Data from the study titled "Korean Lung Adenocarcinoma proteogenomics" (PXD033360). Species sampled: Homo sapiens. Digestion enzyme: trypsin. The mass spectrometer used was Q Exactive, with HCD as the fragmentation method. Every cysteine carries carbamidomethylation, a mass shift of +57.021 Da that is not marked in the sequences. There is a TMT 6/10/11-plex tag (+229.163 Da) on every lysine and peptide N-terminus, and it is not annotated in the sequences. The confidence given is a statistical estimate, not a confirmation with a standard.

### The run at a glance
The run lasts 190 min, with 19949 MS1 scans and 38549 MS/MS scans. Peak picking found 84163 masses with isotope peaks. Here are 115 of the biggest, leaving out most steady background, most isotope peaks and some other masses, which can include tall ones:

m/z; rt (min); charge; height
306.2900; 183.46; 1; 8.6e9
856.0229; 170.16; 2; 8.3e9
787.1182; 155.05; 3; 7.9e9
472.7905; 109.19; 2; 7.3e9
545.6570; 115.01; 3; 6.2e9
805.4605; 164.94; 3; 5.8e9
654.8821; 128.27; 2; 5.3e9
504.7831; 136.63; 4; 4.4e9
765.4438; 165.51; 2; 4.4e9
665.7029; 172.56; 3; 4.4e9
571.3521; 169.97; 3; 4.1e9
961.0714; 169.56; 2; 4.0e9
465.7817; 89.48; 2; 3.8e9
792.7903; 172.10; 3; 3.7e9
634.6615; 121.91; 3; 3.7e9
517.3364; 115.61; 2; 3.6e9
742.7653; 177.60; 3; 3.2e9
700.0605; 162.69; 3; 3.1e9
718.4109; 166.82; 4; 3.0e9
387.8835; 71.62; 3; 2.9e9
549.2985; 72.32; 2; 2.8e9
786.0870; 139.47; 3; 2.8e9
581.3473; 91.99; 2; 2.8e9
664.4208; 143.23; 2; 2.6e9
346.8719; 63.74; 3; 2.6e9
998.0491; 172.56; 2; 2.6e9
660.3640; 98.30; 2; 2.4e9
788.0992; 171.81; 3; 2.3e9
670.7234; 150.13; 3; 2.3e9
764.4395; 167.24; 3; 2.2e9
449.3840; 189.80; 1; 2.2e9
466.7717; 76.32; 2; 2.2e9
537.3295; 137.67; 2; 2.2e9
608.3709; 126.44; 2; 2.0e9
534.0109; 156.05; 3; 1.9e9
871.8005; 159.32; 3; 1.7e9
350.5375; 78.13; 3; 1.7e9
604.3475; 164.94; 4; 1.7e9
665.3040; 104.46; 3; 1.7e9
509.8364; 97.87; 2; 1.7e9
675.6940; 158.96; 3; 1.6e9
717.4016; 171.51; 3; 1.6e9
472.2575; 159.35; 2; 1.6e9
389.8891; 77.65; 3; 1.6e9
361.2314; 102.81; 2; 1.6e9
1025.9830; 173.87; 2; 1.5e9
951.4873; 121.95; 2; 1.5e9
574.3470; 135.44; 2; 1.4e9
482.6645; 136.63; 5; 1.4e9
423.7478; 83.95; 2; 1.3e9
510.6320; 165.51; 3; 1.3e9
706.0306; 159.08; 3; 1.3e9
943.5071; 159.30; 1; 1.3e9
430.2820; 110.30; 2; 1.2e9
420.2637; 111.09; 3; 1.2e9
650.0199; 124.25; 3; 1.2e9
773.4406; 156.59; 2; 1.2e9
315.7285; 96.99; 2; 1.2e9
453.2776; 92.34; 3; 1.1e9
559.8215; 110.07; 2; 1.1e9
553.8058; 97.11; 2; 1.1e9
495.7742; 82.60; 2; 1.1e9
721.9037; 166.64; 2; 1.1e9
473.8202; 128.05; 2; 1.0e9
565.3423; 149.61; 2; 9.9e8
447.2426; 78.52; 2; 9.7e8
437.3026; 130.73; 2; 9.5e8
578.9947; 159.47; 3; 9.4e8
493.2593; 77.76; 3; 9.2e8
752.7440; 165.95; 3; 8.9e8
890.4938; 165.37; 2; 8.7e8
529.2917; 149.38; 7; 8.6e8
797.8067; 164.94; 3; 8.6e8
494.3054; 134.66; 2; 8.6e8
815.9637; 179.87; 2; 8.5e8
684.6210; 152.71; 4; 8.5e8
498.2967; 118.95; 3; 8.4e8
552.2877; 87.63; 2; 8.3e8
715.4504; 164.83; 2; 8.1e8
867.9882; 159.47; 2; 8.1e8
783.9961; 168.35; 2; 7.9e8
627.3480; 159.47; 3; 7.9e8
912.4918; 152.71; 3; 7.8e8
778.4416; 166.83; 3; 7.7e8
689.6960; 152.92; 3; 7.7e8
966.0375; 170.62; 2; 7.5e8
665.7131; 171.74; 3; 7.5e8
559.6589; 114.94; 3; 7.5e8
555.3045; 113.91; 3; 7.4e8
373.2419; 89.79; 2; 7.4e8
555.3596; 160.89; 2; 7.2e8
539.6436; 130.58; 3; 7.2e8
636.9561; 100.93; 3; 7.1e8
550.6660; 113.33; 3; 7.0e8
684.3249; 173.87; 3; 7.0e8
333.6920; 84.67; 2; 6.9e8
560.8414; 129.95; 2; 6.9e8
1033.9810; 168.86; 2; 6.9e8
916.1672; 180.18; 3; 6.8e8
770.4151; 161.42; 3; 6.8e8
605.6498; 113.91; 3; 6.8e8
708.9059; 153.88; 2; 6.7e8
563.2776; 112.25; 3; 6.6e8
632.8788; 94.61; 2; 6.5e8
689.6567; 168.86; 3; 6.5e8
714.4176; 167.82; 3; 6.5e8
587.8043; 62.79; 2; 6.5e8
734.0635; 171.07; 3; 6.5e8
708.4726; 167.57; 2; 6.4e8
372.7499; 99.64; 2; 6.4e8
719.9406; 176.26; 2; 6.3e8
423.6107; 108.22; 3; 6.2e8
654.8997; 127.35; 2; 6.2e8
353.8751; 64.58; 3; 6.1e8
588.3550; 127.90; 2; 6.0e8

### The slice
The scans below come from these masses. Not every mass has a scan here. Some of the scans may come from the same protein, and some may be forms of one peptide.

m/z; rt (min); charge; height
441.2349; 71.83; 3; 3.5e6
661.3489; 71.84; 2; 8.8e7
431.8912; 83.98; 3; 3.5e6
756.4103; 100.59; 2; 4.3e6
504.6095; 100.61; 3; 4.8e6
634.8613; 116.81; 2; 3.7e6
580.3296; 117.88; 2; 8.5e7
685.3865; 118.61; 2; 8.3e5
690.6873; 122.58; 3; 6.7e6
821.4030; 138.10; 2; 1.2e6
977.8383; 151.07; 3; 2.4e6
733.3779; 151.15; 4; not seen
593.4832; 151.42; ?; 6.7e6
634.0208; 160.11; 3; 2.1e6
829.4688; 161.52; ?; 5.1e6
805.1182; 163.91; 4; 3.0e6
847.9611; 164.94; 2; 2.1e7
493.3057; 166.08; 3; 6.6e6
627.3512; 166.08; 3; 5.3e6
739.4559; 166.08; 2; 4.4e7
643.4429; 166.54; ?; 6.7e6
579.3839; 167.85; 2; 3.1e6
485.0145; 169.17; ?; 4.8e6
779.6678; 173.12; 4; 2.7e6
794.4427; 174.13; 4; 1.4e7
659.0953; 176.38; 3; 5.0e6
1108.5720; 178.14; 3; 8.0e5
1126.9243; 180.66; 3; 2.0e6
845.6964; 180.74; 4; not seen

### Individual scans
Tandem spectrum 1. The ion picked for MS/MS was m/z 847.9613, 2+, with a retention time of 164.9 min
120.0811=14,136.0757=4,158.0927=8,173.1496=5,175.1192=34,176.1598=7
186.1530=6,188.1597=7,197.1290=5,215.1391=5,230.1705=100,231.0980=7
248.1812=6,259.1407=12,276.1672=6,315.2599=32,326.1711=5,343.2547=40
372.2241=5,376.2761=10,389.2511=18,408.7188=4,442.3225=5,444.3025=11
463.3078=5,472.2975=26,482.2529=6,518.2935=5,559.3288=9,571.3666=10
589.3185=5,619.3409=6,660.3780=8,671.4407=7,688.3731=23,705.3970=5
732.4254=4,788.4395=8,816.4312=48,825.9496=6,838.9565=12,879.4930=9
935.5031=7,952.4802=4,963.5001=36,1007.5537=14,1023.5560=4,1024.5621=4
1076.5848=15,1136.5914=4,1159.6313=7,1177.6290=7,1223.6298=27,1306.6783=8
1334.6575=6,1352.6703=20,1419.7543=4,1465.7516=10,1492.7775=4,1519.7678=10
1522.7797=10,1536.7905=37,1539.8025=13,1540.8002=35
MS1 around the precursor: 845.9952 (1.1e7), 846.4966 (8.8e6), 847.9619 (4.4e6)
ID: LESEQFLTELTR (very high)
From: Signal recognition particle 14 kDa protein (SRP14, P37108)
Fragment annotation:
mz,ion
175.1192,y1 +R
276.1672,y2 +T
389.2511,y3 +L
518.2935,y4 +E
619.3409,y5 +T
732.4254,y6 +L
879.4930,y7 +F
1007.5537,y8 +Q
1136.5914,y9 +E
1223.6298,y10 +S
1352.6703,y11 +E
343.2547,b1 +L
472.2975,b2 +E
559.3288,b3 +S
688.3731,b4 +E
816.4312,b5 +Q
963.5001,b6 +F
1076.5848,b7 +L
1177.6290,b8 +T
1306.6783,b9 +E
1419.7543,b10 +L
158.0927,y1-17
259.1407,y2-17
372.2241,y3-17
1334.6575,y11-18
1159.6313,b8-18
315.2599,a1
444.3025,a2
660.3780,a4
788.4395,a5
935.5031,a6
838.9565,parent-18(2+)
197.1290,internal LT-18
215.1391,internal LT
231.0980,internal TE
120.0811,immonium F
230.1705,intact tag

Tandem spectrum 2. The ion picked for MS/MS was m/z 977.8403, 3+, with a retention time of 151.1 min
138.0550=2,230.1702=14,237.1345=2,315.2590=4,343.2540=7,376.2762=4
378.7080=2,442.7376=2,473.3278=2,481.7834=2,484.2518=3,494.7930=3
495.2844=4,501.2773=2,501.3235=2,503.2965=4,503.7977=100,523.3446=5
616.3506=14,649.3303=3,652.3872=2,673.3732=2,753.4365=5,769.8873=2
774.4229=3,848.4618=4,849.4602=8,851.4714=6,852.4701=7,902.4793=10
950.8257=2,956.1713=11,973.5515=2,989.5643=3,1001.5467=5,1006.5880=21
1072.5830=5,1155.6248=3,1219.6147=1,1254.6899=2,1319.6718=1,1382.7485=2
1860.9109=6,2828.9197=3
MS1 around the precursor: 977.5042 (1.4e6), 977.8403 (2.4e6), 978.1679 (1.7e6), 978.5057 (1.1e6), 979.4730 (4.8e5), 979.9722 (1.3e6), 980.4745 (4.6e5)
ID: IGTDGTQVAM[Oxidation]VQFTDDPRTEFK as its M+1 isotope (very high)
From: Collagen alpha-1(XIV) chain (COL14A1, Q05707)
Fragment annotation:
mz,ion
376.2762,y1 +K
523.3446,y2 +F
652.3872,y3 +E
753.4365,y4 +T
1006.5880,y6 +PR
503.7977,y6(2+)
343.2540,b1 +I
501.3235,b3 +GT
616.3506,b4 +D
673.3732,b5 +G
774.4229,b6 +T
902.4793,b7 +Q
1001.5467,b8 +V
1072.5830,b9 +A
1219.6147,b10 +M[Oxidation]
989.5643,y6-17
494.7930,y6-18(2+)
495.2844,y6-17(2+)
1319.6718,y9-18
1155.6248,b10-64
1254.6899,b11-64
1382.7485,b12-64
1860.9109,b16-64
315.2590,a1
473.3278,a3
973.5515,a8
956.1713,parent-64(3+)
484.2518,internal PRTE
230.1702,intact tag

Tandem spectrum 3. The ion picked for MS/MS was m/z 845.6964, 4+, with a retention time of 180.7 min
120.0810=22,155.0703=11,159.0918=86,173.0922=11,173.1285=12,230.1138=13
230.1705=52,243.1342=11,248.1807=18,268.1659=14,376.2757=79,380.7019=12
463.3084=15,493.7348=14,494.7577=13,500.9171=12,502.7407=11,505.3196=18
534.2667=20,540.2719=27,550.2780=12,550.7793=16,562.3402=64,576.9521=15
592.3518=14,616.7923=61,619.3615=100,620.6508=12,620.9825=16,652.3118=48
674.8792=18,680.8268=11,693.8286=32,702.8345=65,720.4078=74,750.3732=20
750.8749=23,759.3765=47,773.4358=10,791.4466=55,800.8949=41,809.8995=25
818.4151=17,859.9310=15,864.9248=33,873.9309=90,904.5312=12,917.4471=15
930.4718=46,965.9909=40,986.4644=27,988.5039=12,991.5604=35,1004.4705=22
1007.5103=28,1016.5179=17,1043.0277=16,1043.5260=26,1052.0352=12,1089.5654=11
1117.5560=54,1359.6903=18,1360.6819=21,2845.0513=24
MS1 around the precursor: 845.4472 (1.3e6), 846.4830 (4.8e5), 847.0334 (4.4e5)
ID: RMQDLDEDATLTQLATAWVSLATGGEK as its M+1 isotope (very high)
From: Coatomer subunit epsilon (COPE, O14579)
Fragment annotation:
mz,ion
376.2757,y1 +K
505.3196,y2 +E
562.3402,y3 +G
619.3615,y4 +G
720.4078,y5 +T
791.4466,y6 +A
904.5312,y7 +L
991.5604,y8 +S
380.7019,b4(2+)
988.5039,b6 +LD
494.7577,b6(2+)
1117.5560,b7 +E
616.7923,b8(2+) +D
652.3118,b9(2+) +A
702.8345,b10(2+) +T
759.3765,b11(2+) +L
809.8995,b12(2+) +T
873.9309,b13(2+) +Q
930.4718,b14(2+) +L
965.9909,b15(2+) +A
1016.5179,b16(2+) +T
1052.0352,b17(2+) +A
773.4358,y6-18
550.2780,b7-18(2+)
693.8286,b10-18(2+)
750.3732,b11-18(2+)
800.8949,b12-18(2+)
864.9248,b13-18(2+)
1007.5103,b16-18(2+)
1043.0277,b17-18(2+)
1043.5260,b17-17(2+)
173.0922,internal AT
230.1138,internal TQ
159.0918,immonium W
230.1705,intact tag
550.7793,b7-18(2+) 13C
750.8749,b11-18(2+) 13C

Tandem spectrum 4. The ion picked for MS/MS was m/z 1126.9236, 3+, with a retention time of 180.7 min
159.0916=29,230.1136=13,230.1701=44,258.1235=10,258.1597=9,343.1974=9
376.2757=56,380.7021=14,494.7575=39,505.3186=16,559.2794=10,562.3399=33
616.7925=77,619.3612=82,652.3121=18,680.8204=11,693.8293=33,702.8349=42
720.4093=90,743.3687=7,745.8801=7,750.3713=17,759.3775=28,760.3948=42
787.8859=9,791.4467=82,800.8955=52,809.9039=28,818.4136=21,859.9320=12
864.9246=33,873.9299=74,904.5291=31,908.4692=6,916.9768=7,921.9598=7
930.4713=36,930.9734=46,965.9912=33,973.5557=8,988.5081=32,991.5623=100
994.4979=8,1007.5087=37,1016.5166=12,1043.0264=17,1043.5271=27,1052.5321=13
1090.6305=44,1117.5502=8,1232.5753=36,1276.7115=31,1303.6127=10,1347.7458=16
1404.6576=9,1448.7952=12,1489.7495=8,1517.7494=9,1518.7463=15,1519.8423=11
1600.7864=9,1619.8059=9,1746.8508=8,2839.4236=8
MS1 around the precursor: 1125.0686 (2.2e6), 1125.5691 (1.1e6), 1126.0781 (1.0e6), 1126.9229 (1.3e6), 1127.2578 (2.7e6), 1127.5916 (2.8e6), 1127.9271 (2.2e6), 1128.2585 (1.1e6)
ID: RMQDLDEDATLTQLATAWVSLATGGEK (very high)
From: Coatomer subunit epsilon (COPE, O14579)
Fragment annotation:
mz,ion
376.2757,y1 +K
505.3186,y2 +E
562.3399,y3 +G
619.3612,y4 +G
720.4093,y5 +T
791.4467,y6 +A
904.5291,y7 +L
991.5623,y8 +S
1090.6305,y9 +V
1276.7115,y10 +W
1347.7458,y11 +A
1448.7952,y12 +T
1519.8423,y13 +A
760.3948,b4
380.7021,b4(2+)
988.5081,b6 +LD
494.7575,b6(2+)
1117.5502,b7 +E
559.2794,b7(2+)
1232.5753,b8 +D
616.7925,b8(2+)
1303.6127,b9 +A
652.3121,b9(2+)
1404.6576,b10 +T
702.8349,b10(2+)
1517.7494,b11 +L
759.3775,b11(2+)
809.9039,b12(2+) +T
1746.8508,b13 +Q
873.9299,b13(2+)
930.4713,b14(2+) +L
965.9912,b15(2+) +A
1016.5166,b16(2+) +T
973.5557,y8-18
743.3687,b4-17
693.8293,b10-18(2+)
750.3713,b11-18(2+)
1600.7864,b12-18
800.8955,b12-18(2+)
864.9246,b13-18(2+)
921.9598,b14-17(2+)
1007.5087,b16-18(2+)
1043.0264,b17-18(2+)
1043.5271,b17-17(2+)
1489.7495,a11
230.1136,internal TQ
258.1235,internal AW
343.1974,internal LTQ
159.0916,immonium W
230.1701,intact tag
930.9734,b14(2+) 13C
1518.7463,b11 13C

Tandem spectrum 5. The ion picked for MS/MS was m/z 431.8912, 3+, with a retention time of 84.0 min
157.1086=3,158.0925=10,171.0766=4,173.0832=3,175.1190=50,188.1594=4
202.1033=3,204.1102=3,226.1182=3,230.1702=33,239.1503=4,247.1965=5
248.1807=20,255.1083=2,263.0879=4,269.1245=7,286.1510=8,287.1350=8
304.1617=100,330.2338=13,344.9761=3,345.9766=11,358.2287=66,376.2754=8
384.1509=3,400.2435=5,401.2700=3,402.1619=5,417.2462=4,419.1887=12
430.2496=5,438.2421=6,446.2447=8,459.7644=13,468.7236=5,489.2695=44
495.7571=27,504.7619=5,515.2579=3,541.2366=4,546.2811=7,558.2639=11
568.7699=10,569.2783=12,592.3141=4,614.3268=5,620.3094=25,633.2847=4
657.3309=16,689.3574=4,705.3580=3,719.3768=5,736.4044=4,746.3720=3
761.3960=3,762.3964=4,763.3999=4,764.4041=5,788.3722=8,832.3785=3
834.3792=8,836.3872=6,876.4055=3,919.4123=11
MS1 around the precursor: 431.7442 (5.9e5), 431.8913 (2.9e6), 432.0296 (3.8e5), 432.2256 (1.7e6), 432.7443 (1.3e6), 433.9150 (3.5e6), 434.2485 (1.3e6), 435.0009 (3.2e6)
ID: QMMVRDER (very high)
From: Calumenin (CALU, O43852)
Fragment annotation:
mz,ion
175.1190,y1 +R
304.1617,y2 +E
419.1887,y3 +D
468.7236,y7(2+)
358.2287,b1 +Q
489.2695,b2 +M
620.3094,b3 +M
719.3768,b4 +V
438.2421,b5(2+) +R
495.7571,b6(2+) +D
157.1086,y1-18
158.0925,y1-17
286.1510,y2-18
287.1350,y2-17
402.1619,y3-17
558.2639,y4-17
657.3309,y5-17
788.3722,y6-17
919.4123,y7-17
330.2338,a1
592.3141,a3
263.0879,internal MM
230.1702,intact tag

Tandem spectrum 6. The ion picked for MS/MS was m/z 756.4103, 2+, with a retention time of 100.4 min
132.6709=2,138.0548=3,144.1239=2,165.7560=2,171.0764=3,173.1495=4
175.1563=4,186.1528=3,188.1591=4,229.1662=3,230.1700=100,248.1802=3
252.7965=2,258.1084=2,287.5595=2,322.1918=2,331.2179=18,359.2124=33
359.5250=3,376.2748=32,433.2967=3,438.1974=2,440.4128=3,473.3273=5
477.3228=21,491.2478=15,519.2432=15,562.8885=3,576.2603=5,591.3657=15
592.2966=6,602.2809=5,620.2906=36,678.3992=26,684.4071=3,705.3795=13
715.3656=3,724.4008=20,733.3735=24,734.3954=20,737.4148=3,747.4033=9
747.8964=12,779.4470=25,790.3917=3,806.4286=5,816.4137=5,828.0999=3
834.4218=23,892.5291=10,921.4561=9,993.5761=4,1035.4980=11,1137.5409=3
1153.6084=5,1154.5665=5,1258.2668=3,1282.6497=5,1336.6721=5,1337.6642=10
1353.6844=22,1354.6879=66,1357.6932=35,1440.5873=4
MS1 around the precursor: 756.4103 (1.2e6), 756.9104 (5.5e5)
ID: ECTLTSNTK (very high)
From: Tumor necrosis factor receptor superfamily member 6 (FAS, P25445)
Fragment annotation:
mz,ion
376.2748,y1 +K
477.3228,y2 +T
591.3657,y3 +N
678.3992,y4 +S
779.4470,y5 +T
892.5291,y6 +L
993.5761,y7 +T
1153.6084,y8 +C
359.2124,b1 +E
519.2432,b2 +C
620.2906,b3 +T
733.3735,b4 +L
834.4218,b5 +T
921.4561,b6 +S
1035.4980,b7 +N
602.2809,b3-18
715.3656,b4-18
816.4137,b5-18
331.2179,a1
491.2478,a2
592.2966,a3
705.3795,a4
806.4286,a5
747.4033,parent-18(2+)
747.8964,parent-17(2+)
230.1700,intact tag

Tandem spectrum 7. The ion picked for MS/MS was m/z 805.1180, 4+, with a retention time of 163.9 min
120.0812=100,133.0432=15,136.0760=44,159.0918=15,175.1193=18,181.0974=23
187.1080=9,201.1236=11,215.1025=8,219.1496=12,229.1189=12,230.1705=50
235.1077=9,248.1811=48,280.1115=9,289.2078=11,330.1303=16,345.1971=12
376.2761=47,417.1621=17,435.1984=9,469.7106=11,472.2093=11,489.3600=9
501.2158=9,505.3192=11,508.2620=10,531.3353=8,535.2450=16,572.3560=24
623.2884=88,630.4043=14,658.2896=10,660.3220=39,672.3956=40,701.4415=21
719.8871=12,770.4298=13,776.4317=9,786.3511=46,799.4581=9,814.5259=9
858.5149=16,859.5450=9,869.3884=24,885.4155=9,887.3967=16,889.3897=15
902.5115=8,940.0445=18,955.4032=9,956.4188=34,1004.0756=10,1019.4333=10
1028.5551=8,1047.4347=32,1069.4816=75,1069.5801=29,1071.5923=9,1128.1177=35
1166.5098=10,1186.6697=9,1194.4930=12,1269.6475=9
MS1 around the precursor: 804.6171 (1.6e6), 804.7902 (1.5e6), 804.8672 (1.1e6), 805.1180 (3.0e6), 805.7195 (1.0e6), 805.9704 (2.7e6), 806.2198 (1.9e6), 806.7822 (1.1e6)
ID: DYDYTCFVFSDVDLIPM[Oxidation]NDHNAYR as its M+2 isotope (high)
From: Beta-1,4-galactosyltransferase 1 (B4GALT1, P15291)
Fragment annotation:
mz,ion
175.1193,y1 +R
660.3220,y5
889.3897,y7 +ND
345.1971,b1 +D
508.2620,b2 +Y
623.2884,b3 +D
786.3511,b4 +Y
887.3967,b5 +T
1047.4347,b6 +C
1194.4930,b7 +F
1069.4816,y9-64
869.3884,b5-18
1019.4333,a6
1166.5098,a7
330.1303,internal DVD
417.1621,internal SDVD
120.0812,immonium F
133.0432,immonium C(cam)
136.0760,immonium Y
230.1705,intact tag

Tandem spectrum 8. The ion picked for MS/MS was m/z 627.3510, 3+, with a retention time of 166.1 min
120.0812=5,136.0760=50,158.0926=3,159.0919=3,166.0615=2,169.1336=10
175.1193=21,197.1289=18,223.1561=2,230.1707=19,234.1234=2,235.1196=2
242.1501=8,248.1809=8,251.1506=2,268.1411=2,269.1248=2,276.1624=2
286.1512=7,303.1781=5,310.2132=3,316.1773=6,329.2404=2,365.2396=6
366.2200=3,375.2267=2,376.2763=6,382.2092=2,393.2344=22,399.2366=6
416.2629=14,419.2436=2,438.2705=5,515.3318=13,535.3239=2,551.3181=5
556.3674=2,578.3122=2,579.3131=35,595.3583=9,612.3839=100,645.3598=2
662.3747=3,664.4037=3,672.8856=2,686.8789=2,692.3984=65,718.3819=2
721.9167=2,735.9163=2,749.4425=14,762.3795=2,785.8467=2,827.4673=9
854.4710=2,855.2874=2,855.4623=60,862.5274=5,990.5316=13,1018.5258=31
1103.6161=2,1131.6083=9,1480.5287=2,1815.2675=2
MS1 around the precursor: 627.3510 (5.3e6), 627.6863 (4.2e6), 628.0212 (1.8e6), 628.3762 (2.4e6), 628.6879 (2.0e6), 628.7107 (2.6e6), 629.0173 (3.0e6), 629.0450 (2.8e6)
ID: YWLYYLHPVLQR (very high)
From: Beta-1,4-galactosyltransferase 1 (B4GALT1, P15291)
Fragment annotation:
mz,ion
175.1193,y1 +R
303.1781,y2 +Q
416.2629,y3 +L
515.3318,y4 +V
612.3839,y5 +P
749.4425,y6 +H
375.2267,y6(2+)
862.5274,y7 +L
393.2344,b1 +Y
579.3131,b2 +W
692.3984,b3 +L
855.4623,b4 +Y
1018.5258,b5 +Y
1131.6083,b6 +L
158.0926,y1-17
286.1512,y2-17
399.2366,y3-17
595.3583,y5-17
365.2396,a1
551.3181,a2
664.4037,a3
827.4673,a4
990.5316,a5
1103.6161,a6
169.1336,internal PV-28
197.1289,internal PV
223.1561,internal LH-28
235.1196,internal HP
242.1501,internal LQ
251.1506,internal LH
310.2132,internal PVL
438.2705,internal PVLQ
136.0760,immonium Y
159.0919,immonium W
230.1707,intact tag

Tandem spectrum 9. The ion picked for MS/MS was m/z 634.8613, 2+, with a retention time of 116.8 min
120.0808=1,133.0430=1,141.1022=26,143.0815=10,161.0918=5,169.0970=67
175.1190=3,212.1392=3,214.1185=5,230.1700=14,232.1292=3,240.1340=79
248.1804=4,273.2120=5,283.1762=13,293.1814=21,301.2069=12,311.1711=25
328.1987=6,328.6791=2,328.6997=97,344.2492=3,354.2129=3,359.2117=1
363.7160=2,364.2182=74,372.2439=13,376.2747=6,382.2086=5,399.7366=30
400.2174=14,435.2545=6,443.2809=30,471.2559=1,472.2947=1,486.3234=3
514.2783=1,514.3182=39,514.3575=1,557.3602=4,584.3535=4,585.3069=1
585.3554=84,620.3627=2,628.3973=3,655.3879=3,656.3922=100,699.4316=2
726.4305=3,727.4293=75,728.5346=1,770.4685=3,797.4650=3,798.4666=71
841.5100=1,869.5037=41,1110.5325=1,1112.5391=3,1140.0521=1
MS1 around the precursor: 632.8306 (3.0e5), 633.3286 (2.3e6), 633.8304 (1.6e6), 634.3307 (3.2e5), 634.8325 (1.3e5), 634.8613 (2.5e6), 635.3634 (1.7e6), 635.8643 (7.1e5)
ID: AAAAAAAAAPAAAA (very high)
From: Signal recognition particle 14 kDa protein (SRP14, P37108)
Fragment annotation:
mz,ion
161.0918,y2 +AA
232.1292,y3 +A
400.2174,y5 +PA
471.2559,y6 +A
301.2069,b1 +A
372.2439,b2 +A
443.2809,b3 +A
514.3182,b4 +A
585.3554,b5 +A
656.3922,b6 +A
727.4293,b7 +A
798.4666,b8 +A
869.5037,b9 +A
143.0815,y2-18
214.1185,y3-18
273.2120,a1
344.2492,a2
486.3234,a4
557.3602,a5
628.3973,a6
699.4316,a7
770.4685,a8
841.5100,a9
141.1022,internal AP-28
169.0970,internal AP
240.1340,internal AAP
311.1711,internal AAAP
230.1700,intact tag

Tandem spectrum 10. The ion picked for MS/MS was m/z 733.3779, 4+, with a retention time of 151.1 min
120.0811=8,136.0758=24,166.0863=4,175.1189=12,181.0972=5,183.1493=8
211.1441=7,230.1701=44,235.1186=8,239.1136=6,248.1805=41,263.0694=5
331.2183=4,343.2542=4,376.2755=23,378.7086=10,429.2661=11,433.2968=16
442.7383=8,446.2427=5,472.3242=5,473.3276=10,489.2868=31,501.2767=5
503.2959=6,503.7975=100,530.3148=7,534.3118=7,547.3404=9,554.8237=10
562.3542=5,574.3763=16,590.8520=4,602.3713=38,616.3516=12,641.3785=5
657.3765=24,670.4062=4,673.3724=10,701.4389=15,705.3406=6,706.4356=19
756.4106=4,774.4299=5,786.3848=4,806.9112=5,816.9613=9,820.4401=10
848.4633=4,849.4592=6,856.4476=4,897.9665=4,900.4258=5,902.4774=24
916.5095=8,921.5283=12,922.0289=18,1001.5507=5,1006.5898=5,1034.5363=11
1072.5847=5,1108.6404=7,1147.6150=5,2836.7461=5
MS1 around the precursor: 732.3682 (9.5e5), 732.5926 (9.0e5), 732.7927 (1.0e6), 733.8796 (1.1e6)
ID: IGTDGTQVAM[Oxidation]VQFTDDPRTEFK (very high)
From: Collagen alpha-1(XIV) chain (COL14A1, Q05707)
Fragment annotation:
mz,ion
376.2755,y1 +K
1006.5898,y6
503.7975,y6(2+)
806.9112,y11(2+)
856.4476,y12(2+) +V
343.2542,b1 +I
616.3516,b4 +GTD
673.3724,b5 +G
902.4774,b7 +TQ
1001.5507,b8 +V
1072.5847,b9 +A
756.4106,b6-18
473.3276,a3
120.0811,immonium F
230.1701,intact tag

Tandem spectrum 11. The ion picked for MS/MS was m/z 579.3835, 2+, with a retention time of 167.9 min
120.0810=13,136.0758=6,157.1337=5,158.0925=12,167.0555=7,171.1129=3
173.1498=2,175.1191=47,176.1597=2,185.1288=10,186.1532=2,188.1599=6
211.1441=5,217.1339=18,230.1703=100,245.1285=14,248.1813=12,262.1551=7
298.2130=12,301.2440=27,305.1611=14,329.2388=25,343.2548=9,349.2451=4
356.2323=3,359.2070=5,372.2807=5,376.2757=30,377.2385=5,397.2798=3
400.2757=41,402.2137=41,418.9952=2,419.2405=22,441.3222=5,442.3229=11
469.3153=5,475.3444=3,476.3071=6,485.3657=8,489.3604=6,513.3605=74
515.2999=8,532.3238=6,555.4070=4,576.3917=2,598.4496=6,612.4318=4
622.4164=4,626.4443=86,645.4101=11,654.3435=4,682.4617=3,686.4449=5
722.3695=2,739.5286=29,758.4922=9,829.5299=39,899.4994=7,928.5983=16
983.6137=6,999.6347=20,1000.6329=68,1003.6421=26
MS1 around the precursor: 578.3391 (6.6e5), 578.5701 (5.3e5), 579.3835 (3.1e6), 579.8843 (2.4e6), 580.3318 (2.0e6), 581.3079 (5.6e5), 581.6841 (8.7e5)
ID: VAIIIPFR (high); alternatively VAILIPFR (very low)
From: Beta-1,4-galactosyltransferase 1 (B4GALT1, P15291) (or a close relative)
Fragment annotation (top candidate):
mz,ion
175.1191,y1 +R
419.2405,y3 +PF
532.3238,y4 +I
645.4101,y5 +I
758.4922,y6 +I
829.5299,y7 +A
329.2388,b1 +V
400.2757,b2 +A
513.3605,b3 +I
626.4443,b4 +I
739.5286,b5 +I
158.0925,y1-17
305.1611,y2-17
402.2137,y3-17
515.2999,y4-17
301.2440,a1
372.2807,a2
485.3657,a3
598.4496,a4
157.1337,internal AI-28
185.1288,internal AI
211.1441,internal IP
217.1339,internal PF-28
245.1285,internal PF
298.2130,internal AII
120.0810,immonium F
230.1703,intact tag

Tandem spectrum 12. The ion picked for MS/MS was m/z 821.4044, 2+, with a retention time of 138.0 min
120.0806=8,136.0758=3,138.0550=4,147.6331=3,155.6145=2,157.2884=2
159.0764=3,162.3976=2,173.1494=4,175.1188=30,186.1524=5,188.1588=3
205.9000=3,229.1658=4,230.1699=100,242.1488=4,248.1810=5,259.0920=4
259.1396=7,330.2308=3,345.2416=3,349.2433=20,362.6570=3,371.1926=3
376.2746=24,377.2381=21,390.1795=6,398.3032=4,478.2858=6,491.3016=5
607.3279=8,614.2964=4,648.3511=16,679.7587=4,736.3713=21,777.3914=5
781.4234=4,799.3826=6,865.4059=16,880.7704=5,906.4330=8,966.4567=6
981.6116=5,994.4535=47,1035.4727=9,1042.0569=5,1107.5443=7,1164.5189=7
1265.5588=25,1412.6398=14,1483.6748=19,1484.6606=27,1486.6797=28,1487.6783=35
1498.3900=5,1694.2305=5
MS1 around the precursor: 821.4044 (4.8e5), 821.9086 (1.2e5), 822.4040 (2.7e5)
ID: FTEEEELQMTR (very high)
From: Proline dehydrogenase 1, mitochondrial (PRODH, O43272)
Fragment annotation:
mz,ion
175.1188,y1 +R
648.3511,y5
777.3914,y6 +E
906.4330,y7 +E
1035.4727,y8 +E
1164.5189,y9 +E
1265.5588,y10 +T
377.2381,b1 +F
478.2858,b2 +T
607.3279,b3 +E
736.3713,b4 +E
865.4059,b5 +E
994.4535,b6 +E
1107.5443,b7 +L
259.1396,y2-17
390.1795,y3-17
349.2433,a1
966.4567,a6
242.1488,internal LQ
259.0920,internal EE
371.1926,internal ELQ
120.0806,immonium F
230.1699,intact tag

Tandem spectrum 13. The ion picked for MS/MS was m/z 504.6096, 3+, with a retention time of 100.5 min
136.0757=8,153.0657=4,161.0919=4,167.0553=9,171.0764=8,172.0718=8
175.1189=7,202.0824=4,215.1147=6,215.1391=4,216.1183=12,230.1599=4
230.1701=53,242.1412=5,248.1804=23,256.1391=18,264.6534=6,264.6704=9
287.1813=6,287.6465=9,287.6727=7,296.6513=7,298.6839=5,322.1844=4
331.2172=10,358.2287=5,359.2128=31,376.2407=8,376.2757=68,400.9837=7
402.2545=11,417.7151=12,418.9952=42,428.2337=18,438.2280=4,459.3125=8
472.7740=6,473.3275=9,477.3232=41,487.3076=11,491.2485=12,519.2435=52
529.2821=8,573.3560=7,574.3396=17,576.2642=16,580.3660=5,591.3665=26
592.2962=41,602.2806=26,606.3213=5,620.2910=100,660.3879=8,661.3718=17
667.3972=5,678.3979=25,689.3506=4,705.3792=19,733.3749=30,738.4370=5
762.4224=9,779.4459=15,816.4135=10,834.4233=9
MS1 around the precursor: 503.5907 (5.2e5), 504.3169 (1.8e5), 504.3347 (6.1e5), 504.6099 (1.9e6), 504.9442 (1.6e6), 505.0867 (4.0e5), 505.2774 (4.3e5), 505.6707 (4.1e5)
The same neutral mass as scan 6, in a different charge state and at about the same time. The peaks in common include scan 6's b3, b4, b5, y1, y2, y3, y4 and y5.
ID: ECTLTSNTK (very high)
From: Tumor necrosis factor receptor superfamily member 6 (FAS, P25445)
Fragment annotation:
mz,ion
376.2757,y1 +K
477.3232,y2 +T
591.3665,y3 +N
678.3979,y4 +S
779.4459,y5 +T
359.2128,b1 +E
519.2435,b2 +C
620.2910,b3 +T
733.3749,b4 +L
834.4233,b5 +T
459.3125,y2-18
230.1599,y2-18(2+)
573.3560,y3-18
574.3396,y3-17
287.1813,y3-18(2+)
287.6727,y3-17(2+)
660.3879,y4-18
661.3718,y4-17
762.4224,y5-17
602.2806,b3-18
816.4135,b5-18
331.2172,a1
491.2485,a2
592.2962,a3
705.3792,a4
202.0824,internal SN
215.1391,internal TL
230.1701,intact tag

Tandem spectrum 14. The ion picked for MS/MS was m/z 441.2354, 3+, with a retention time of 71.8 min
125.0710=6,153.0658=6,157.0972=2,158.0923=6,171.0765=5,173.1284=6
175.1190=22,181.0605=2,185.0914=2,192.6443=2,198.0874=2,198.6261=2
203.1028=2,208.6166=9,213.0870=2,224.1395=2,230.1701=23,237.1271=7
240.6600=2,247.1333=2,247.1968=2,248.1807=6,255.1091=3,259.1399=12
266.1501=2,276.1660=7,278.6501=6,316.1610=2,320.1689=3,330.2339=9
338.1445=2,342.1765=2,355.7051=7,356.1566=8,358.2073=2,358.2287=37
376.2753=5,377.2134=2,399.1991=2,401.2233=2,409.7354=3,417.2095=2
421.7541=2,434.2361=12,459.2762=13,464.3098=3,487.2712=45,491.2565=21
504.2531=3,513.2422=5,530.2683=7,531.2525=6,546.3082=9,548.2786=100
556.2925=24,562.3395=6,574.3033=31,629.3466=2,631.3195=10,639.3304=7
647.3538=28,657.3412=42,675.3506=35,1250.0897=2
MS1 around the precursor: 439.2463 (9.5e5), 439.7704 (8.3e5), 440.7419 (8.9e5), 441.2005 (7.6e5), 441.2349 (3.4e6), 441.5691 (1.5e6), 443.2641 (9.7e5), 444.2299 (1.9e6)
ID: QESTVGGGTTR (very high)
From: Collagen alpha-1(XIV) chain (COL14A1, Q05707)
Fragment annotation:
mz,ion
175.1190,y1 +R
276.1660,y2 +T
377.2134,y3 +T
434.2361,y4 +G
491.2565,y5 +G
548.2786,y6 +G
358.2287,b1 +Q
487.2712,b2 +E
574.3033,b3 +S
675.3506,b4 +T
158.0923,y1-17
259.1399,y2-17
417.2095,y4-17
208.6166,y4-18(2+)
237.1271,y5-18(2+)
530.2683,y6-18
531.2525,y6-17
556.2925,b3-18
657.3412,b4-18
330.2339,a1
459.2762,a2
546.3082,a3
647.3538,a4
157.0972,internal VG
185.0914,internal TT-18
203.1028,internal TT
230.1701,intact tag

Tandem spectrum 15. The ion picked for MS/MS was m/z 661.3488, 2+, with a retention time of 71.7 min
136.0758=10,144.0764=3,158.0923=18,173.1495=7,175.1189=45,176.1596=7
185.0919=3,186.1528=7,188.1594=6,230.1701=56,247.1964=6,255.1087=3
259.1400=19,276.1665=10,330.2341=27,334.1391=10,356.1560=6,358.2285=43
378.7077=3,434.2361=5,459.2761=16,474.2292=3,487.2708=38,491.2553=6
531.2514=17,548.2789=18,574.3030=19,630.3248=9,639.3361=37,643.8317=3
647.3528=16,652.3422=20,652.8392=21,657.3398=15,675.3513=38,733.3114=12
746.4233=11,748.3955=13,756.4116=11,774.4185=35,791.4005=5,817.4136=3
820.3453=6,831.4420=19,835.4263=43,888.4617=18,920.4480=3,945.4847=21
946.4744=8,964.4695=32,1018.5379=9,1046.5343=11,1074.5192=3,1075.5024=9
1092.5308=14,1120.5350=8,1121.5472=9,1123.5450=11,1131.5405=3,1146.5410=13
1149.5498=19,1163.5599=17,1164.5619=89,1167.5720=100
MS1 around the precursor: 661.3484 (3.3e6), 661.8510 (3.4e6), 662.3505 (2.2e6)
The same neutral mass as scan 14, at another charge and at about the same time. The peaks in common include scan 14's b2, b3, b4, y1, y2, y4, y5 and y6.
ID: QESTVGGGTTR (very high)
From: Collagen alpha-1(XIV) chain (COL14A1, Q05707)
Fragment annotation:
mz,ion
175.1189,y1 +R
276.1665,y2 +T
434.2361,y4 +GT
491.2553,y5 +G
548.2789,y6 +G
647.3528,y7 +V
748.3955,y8 +T
835.4263,y9 +S
964.4695,y10 +E
358.2285,b1 +Q
487.2708,b2 +E
574.3030,b3 +S
675.3513,b4 +T
774.4185,b5 +V
831.4420,b6 +G
888.4617,b7 +G
945.4847,b8 +G
1046.5343,b9 +T
158.0923,y1-17
259.1400,y2-17
474.2292,y5-17
531.2514,y6-17
630.3248,y7-17
817.4136,y9-18
657.3398,b4-18
756.4116,b5-18
330.2341,a1
459.2761,a2
746.4233,a5
1018.5379,a9
652.3422,parent-18(2+)
652.8392,parent-17(2+)
230.1701,intact tag

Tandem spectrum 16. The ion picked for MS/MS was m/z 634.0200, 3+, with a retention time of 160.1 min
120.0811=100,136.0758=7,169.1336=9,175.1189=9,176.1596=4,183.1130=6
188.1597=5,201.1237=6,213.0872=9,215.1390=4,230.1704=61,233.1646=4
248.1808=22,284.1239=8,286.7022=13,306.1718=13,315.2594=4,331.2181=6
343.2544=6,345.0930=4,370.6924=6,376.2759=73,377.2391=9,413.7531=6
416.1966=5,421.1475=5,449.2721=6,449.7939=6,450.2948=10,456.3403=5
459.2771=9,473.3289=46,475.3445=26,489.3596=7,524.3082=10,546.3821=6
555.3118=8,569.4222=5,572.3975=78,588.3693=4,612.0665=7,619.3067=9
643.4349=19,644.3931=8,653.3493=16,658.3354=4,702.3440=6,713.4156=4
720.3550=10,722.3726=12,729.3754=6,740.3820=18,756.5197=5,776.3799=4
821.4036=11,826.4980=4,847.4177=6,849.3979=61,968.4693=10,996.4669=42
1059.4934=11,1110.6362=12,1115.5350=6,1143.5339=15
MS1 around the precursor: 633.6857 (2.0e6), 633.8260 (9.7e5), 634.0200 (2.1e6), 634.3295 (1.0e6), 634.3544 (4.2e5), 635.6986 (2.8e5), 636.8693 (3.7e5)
ID: TQCTEFFLAPVK as its M+1 isotope (very high)
From: Synaptopodin-2 (SYNPO2, Q9UMS6)
Fragment annotation:
mz,ion
376.2759,y1 +K
475.3445,y2 +V
572.3975,y3 +P
286.7022,y3(2+)
643.4349,y4 +A
756.5197,y5 +L
331.2181,b1 +T
459.2771,b2 +Q
619.3067,b3 +C
720.3550,b4 +T
849.3979,b5 +E
996.4669,b6 +F
1143.5339,b7 +F
702.3440,b4-18
821.4036,a5
968.4693,a6
1115.5350,a7
120.0811,immonium F
230.1704,intact tag

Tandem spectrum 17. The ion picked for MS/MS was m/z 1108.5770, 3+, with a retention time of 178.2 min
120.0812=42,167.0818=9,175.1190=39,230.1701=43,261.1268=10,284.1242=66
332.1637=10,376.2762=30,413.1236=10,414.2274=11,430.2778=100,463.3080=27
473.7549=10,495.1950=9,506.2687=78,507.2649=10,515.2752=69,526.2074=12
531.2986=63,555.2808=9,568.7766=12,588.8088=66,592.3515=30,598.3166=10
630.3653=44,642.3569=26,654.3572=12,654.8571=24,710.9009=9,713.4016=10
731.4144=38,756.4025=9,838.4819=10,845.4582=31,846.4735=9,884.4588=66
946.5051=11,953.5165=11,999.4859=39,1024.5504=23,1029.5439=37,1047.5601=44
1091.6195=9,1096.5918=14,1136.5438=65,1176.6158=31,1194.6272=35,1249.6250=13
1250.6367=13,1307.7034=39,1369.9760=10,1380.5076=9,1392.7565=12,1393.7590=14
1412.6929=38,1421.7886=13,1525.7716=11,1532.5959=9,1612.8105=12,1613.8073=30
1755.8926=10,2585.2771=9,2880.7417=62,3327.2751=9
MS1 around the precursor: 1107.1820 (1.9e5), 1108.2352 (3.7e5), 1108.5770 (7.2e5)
ID: SVDVTNTTFLLM[Oxidation]AASIYLHDQNPDAALR as its M+2 isotope (very high)
From: Coatomer subunit epsilon (COPE, O14579)
Fragment annotation:
mz,ion
175.1190,y1 +R
430.2778,y4 +AAL
642.3569,y6 +PD
756.4025,y7 +N
884.4588,y8 +Q
999.4859,y9 +D
1136.5438,y10 +H
568.7766,y10(2+)
1249.6250,y11 +L
1412.6929,y12 +Y
1525.7716,y13 +I
1612.8105,y14 +S
531.2986,b3 +SVD
630.3653,b4 +V
731.4144,b5 +T
845.4582,b6 +N
946.5051,b7 +T
1047.5601,b8 +T
1194.6272,b9 +F
1307.7034,b10 +L
713.4016,b5-18
1029.5439,b8-18
1176.6158,b9-18
261.1268,internal LM[Oxidation]
284.1242,internal PDA
332.1637,internal LM[Oxidation]A
495.1950,internal HDQN
120.0812,immonium F
230.1701,intact tag
1250.6367,y11 13C
1613.8073,y14 13C

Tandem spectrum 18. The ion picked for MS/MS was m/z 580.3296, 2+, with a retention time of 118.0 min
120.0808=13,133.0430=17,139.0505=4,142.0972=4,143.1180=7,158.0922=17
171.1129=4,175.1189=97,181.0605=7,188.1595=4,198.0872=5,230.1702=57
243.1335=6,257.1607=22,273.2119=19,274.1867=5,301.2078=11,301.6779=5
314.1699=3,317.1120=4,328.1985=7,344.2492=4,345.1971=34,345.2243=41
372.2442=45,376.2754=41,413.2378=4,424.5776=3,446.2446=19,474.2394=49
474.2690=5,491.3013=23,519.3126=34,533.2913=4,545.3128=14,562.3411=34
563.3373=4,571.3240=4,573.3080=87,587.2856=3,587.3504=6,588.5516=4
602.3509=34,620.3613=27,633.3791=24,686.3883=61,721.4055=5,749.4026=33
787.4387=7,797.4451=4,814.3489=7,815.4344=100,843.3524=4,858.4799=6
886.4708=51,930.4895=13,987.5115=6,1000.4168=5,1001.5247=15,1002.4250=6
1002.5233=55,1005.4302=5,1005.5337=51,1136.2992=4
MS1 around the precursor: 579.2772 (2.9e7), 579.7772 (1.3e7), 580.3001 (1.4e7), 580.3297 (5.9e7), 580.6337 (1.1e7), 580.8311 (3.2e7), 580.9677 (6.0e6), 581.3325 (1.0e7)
ID: DEVIEAVR (very high)
From: Collagen alpha-1(XIV) chain (COL14A1, Q05707)
Fragment annotation:
mz,ion
175.1189,y1 +R
274.1867,y2 +V
345.2243,y3 +A
474.2690,y4 +E
587.3504,y5 +I
345.1971,b1 +D
474.2394,b2 +E
573.3080,b3 +V
686.3883,b4 +I
815.4344,b5 +E
886.4708,b6 +A
158.0922,y1-17
257.1607,y2-17
328.1985,y3-17
797.4451,y7-18
446.2446,a2
545.3128,a3
787.4387,a5
858.4799,a6
571.3240,parent-18(2+)
143.1180,internal AV-28
171.1129,internal AV
243.1335,internal IE
314.1699,internal IEA
413.2378,internal VIEA
230.1702,intact tag

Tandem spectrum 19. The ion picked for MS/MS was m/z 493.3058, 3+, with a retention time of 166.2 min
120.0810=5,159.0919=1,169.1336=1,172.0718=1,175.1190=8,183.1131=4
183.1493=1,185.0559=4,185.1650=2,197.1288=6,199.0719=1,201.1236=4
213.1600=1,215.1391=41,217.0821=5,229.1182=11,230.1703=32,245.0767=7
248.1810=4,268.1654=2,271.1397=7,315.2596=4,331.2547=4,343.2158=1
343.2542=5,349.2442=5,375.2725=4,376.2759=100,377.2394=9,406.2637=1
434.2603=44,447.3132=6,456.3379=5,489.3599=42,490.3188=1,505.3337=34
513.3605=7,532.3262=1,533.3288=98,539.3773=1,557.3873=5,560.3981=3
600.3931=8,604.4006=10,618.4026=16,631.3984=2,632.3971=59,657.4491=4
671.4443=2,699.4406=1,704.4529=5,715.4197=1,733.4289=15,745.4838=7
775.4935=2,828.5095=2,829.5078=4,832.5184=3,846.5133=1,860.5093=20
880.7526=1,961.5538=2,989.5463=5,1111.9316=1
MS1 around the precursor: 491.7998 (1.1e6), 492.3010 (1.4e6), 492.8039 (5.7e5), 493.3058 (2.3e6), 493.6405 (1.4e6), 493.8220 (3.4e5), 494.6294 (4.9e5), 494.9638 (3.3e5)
ID: FGVVLDEIK (very high)
From: Coatomer subunit epsilon (COPE, O14579)
Fragment annotation:
mz,ion
376.2759,y1 +K
489.3599,y2 +I
618.4026,y3 +E
733.4289,y4 +D
846.5133,y5 +L
377.2394,b1 +F
434.2603,b2 +G
533.3288,b3 +V
632.3971,b4 +V
745.4838,b5 +L
860.5093,b6 +D
989.5463,b7 +E
600.3931,y3-18
715.4197,y4-18
828.5095,y5-18
349.2442,a1
406.2637,a2
505.3337,a3
604.4006,a4
832.5184,a6
961.5538,a7
185.1650,internal VL-28
201.1236,internal LD-28
213.1600,internal VL
217.0821,internal DE-28
229.1182,internal LD
245.0767,internal DE
120.0810,immonium F
230.1703,intact tag

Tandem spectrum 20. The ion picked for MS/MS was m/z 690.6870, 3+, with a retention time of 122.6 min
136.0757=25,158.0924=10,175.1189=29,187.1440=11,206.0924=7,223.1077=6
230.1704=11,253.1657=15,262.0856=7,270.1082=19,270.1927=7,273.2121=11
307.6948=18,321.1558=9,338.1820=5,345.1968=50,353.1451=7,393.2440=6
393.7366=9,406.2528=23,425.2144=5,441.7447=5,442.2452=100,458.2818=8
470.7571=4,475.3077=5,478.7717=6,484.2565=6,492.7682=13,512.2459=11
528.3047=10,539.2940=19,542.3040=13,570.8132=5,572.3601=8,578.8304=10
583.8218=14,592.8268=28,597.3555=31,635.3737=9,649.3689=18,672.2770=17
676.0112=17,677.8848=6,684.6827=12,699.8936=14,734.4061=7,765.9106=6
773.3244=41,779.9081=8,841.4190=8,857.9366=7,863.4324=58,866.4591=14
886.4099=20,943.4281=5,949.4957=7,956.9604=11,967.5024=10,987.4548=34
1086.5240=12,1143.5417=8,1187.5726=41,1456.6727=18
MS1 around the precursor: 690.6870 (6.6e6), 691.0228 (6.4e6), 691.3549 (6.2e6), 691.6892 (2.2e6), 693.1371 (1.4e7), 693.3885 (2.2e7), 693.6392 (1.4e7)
ID: DLRPGDTVTITCSSYR (very high)
From: CD276 antigen (CD276, Q5ZPR3)
Fragment annotation:
mz,ion
175.1189,y1 +R
338.1820,y2 +Y
425.2144,y3 +S
512.2459,y4 +S
672.2770,y5 +C
773.3244,y6 +T
886.4099,y7 +I
987.4548,y8 +T
1086.5240,y9 +V
1187.5726,y10 +T
1456.6727,y13 +PGD
863.4324,y15(2+) +LR
345.1968,b1 +D
458.2818,b2 +L
307.6948,b3(2+) +R
442.2452,b6(2+) +PGD
492.7682,b7(2+) +T
542.3040,b8(2+) +V
592.8268,b9(2+) +T
649.3689,b10(2+) +I
699.8936,b11(2+) +T
779.9081,b12(2+) +C
158.0924,y1-17
321.1558,y2-17
597.3555,b3-17
866.4591,b6-17
967.5024,b7-17
484.2565,b7-17(2+)
583.8218,b9-18(2+)
857.9366,b14-18(2+)
684.6827,parent-18(3+)
262.0856,internal TC
270.1082,internal PGD
270.1927,internal LR
136.0757,immonium Y
230.1704,intact tag

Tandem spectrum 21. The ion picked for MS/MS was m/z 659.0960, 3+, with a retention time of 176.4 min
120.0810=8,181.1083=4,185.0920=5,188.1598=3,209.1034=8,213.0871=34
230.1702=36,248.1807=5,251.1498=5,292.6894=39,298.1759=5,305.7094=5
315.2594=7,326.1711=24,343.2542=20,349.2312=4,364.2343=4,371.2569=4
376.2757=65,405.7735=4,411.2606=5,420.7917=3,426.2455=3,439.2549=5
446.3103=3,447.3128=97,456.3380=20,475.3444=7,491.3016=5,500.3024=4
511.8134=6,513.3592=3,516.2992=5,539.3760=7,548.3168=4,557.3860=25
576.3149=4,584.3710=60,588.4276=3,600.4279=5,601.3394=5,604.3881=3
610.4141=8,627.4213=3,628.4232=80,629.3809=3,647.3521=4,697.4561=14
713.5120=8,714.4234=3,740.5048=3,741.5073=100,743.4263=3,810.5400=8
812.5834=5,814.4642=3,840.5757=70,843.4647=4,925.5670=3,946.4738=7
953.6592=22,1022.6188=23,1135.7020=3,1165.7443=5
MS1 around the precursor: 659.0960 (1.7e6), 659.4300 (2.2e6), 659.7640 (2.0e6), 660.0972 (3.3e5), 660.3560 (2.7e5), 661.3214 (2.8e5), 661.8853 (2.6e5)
ID: LLTALVLPDLLHAK (very high)
From: Diacylglycerol kinase theta (DGKQ, P52824)
Fragment annotation:
mz,ion
376.2757,y1 +K
447.3128,y2 +A
584.3710,y3 +H
292.6894,y3(2+)
697.4561,y4 +L
349.2312,y4(2+)
810.5400,y5 +L
405.7735,y5(2+)
925.5670,y6 +D
1022.6188,y7 +P
511.8134,y7(2+)
1135.7020,y8 +L
343.2542,b1 +L
456.3380,b2 +L
557.3860,b3 +T
628.4232,b4 +A
741.5073,b5 +L
840.5757,b6 +V
953.6592,b7 +L
1165.7443,b9 +PD
539.3760,b3-18
610.4141,b4-18
315.2594,a1
600.4279,a4
713.5120,a5
812.5834,a6
181.1083,internal HA-28
185.0920,internal PD-28
209.1034,internal HA
213.0871,internal PD
251.1498,internal LH
326.1711,internal LPD
364.2343,internal LLH
439.2549,internal LPDL
576.3149,internal PDLLH
647.3521,internal PDLLHA
230.1702,intact tag

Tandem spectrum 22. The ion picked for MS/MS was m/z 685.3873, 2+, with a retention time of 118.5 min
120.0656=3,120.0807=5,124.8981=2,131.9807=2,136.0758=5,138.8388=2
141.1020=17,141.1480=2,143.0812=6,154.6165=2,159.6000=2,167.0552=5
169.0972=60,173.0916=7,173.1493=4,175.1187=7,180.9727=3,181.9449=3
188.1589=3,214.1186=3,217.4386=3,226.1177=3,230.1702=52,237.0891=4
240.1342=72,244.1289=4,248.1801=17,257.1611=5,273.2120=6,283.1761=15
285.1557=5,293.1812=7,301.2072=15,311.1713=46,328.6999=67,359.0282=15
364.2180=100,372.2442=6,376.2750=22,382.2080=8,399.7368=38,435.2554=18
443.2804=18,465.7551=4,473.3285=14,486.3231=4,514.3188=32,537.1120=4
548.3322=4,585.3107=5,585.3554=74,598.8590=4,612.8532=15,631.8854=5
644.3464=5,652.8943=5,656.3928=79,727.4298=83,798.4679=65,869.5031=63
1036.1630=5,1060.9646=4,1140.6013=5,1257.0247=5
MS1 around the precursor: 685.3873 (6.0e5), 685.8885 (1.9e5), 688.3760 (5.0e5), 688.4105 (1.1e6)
Relative to scan 9, the neutral mass is about 101.05 Da heavier. The peaks in common include that scan's b2, b3, b4, b5, b6, b7, b8 and b9.
ID: AAAAAAAAAPAAAAT (very high)
From: Signal recognition particle 14 kDa protein (SRP14, P37108)
Fragment annotation:
mz,ion
120.0656,y1 +T
301.2072,b1 +A
372.2442,b2 +A
443.2804,b3 +A
514.3188,b4 +A
585.3554,b5 +A
656.3928,b6 +A
727.4298,b7 +A
798.4679,b8 +A
869.5031,b9 +A
173.0916,y2-18
244.1289,y3-18
273.2120,a1
486.3231,a4
214.1186,internal AAA
240.1342,internal AAP
285.1557,internal AAAA
311.1713,internal AAAP
382.2080,internal PAAAA
230.1702,intact tag

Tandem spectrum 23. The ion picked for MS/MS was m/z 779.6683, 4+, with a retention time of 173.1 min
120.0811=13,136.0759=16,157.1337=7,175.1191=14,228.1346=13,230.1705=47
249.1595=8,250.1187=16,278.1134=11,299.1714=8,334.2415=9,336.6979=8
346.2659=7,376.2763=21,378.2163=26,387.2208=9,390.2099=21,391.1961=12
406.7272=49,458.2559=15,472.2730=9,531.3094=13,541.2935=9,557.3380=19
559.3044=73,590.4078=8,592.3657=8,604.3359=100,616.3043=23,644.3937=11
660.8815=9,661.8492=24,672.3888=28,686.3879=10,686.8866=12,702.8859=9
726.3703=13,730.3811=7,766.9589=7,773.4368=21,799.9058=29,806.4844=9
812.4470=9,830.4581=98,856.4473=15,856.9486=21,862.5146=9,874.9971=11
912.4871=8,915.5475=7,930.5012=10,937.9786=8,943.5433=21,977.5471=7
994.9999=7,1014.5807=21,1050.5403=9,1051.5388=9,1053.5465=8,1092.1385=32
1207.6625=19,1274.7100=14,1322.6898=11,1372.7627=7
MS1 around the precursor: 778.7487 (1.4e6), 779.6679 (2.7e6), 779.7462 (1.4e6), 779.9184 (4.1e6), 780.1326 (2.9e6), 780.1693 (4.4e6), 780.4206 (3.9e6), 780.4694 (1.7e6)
ID: GGNTLTGLALNYIFEN[Deamidated]SFKPEAGSR (very high)
From: Collagen alpha-1(XIV) chain (COL14A1, Q05707)
Fragment annotation:
mz,ion
175.1191,y1 +R
390.2099,y4 +AGS
616.3043,y6 +PE
1207.6625,y9 +SFK
604.3359,y9(2+)
1322.6898,y10 +N[Deamidated]
661.8492,y10(2+)
726.3703,y11(2+) +E
799.9058,y12(2+) +F
856.4473,y13(2+) +I
937.9786,y14(2+) +Y
994.9999,y15(2+) +N
1051.5388,y16(2+) +L
458.2559,b3 +GGN
559.3044,b4 +T
672.3888,b5 +L
773.4368,b6 +T
830.4581,b7 +G
943.5433,b8 +L
1014.5807,b9 +A
541.2935,b4-18
812.4470,b7-18
531.3094,a4
644.3937,a5
915.5475,a8
228.1346,internal LN
250.1187,internal NY-28
278.1134,internal NY
299.1714,internal ALN
391.1961,internal LNY
592.3657,internal SFK
120.0811,immonium F
136.0759,immonium Y
230.1705,intact tag
856.9486,y13(2+) 13C

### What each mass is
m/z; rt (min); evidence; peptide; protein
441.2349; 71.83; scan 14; QESTVGGGTTR; COL14A1
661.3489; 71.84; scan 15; QESTVGGGTTR; COL14A1
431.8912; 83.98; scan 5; QMMVRDER; CALU
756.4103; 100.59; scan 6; ECTLTSNTK; FAS
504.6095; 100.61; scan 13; ECTLTSNTK; FAS
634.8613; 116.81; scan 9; AAAAAAAAAPAAAA; SRP14
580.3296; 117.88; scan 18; DEVIEAVR; COL14A1
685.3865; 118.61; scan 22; AAAAAAAAAPAAAAT; SRP14
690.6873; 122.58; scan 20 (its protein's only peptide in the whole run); DLRPGDTVTITCSSYR; CD276 (rests on one peptide)
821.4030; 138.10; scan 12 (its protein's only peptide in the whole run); FTEEEELQMTR; PRODH (rests on one peptide)
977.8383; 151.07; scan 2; IGTDGTQVAM[Oxidation]VQFTDDPRTEFK as its M+1 isotope; COL14A1
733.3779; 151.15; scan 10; IGTDGTQVAM[Oxidation]VQFTDDPRTEFK; COL14A1
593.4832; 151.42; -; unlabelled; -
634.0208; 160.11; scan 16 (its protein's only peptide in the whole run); TQCTEFFLAPVK as its M+1 isotope; SYNPO2 (rests on one peptide)
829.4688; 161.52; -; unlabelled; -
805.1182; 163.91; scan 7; DYDYTCFVFSDVDLIPM[Oxidation]NDHNAYR as its M+2 isotope; B4GALT1
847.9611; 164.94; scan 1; LESEQFLTELTR; SRP14
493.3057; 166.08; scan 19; FGVVLDEIK; COPE
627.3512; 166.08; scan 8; YWLYYLHPVLQR; B4GALT1
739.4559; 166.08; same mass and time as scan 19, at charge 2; FGVVLDEIK; COPE
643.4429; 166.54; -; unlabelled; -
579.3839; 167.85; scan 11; VAIIIPFR; B4GALT1 (or a close relative)
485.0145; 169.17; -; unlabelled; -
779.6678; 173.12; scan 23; GGNTLTGLALNYIFEN[Deamidated]SFKPEAGSR; COL14A1
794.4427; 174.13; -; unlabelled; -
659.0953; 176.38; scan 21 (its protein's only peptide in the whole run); LLTALVLPDLLHAK; DGKQ (rests on one peptide)
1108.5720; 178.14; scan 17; SVDVTNTTFLLM[Oxidation]AASIYLHDQNPDAALR as its M+2 isotope; COPE
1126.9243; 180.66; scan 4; RMQDLDEDATLTQLATAWVSLATGGEK; COPE
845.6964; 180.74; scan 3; RMQDLDEDATLTQLATAWVSLATGGEK as its M+1 isotope; COPE

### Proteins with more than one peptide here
- Scans 1, 9 and 22: 3 peptides of Signal recognition particle 14 kDa protein (SRP14, P37108). These scans cover residues 4-15 and 108-122 of its 136 residues.
- Scans 2, 10, 14, 15, 18 and 23: 4 peptides of Collagen alpha-1(XIV) chain (COL14A1, Q05707). These scans cover residues 219-226, 232-256, 961-971 and 1065-1086 of its 1796 residues.
- Scans 3, 4, 17 and 19: 3 peptides of Coatomer subunit epsilon (COPE, O14579). These scans cover residues 66-74, 111-138 and 171-197 of its 308 residues.
- Scans 7, 8 and 11: 3 peptides of Beta-1,4-galactosyltransferase 1 (B4GALT1, P15291). These scans cover residues 178-185, 193-204 and 238-261 of its 398 residues. 1 of the peptides could also come from a close relative.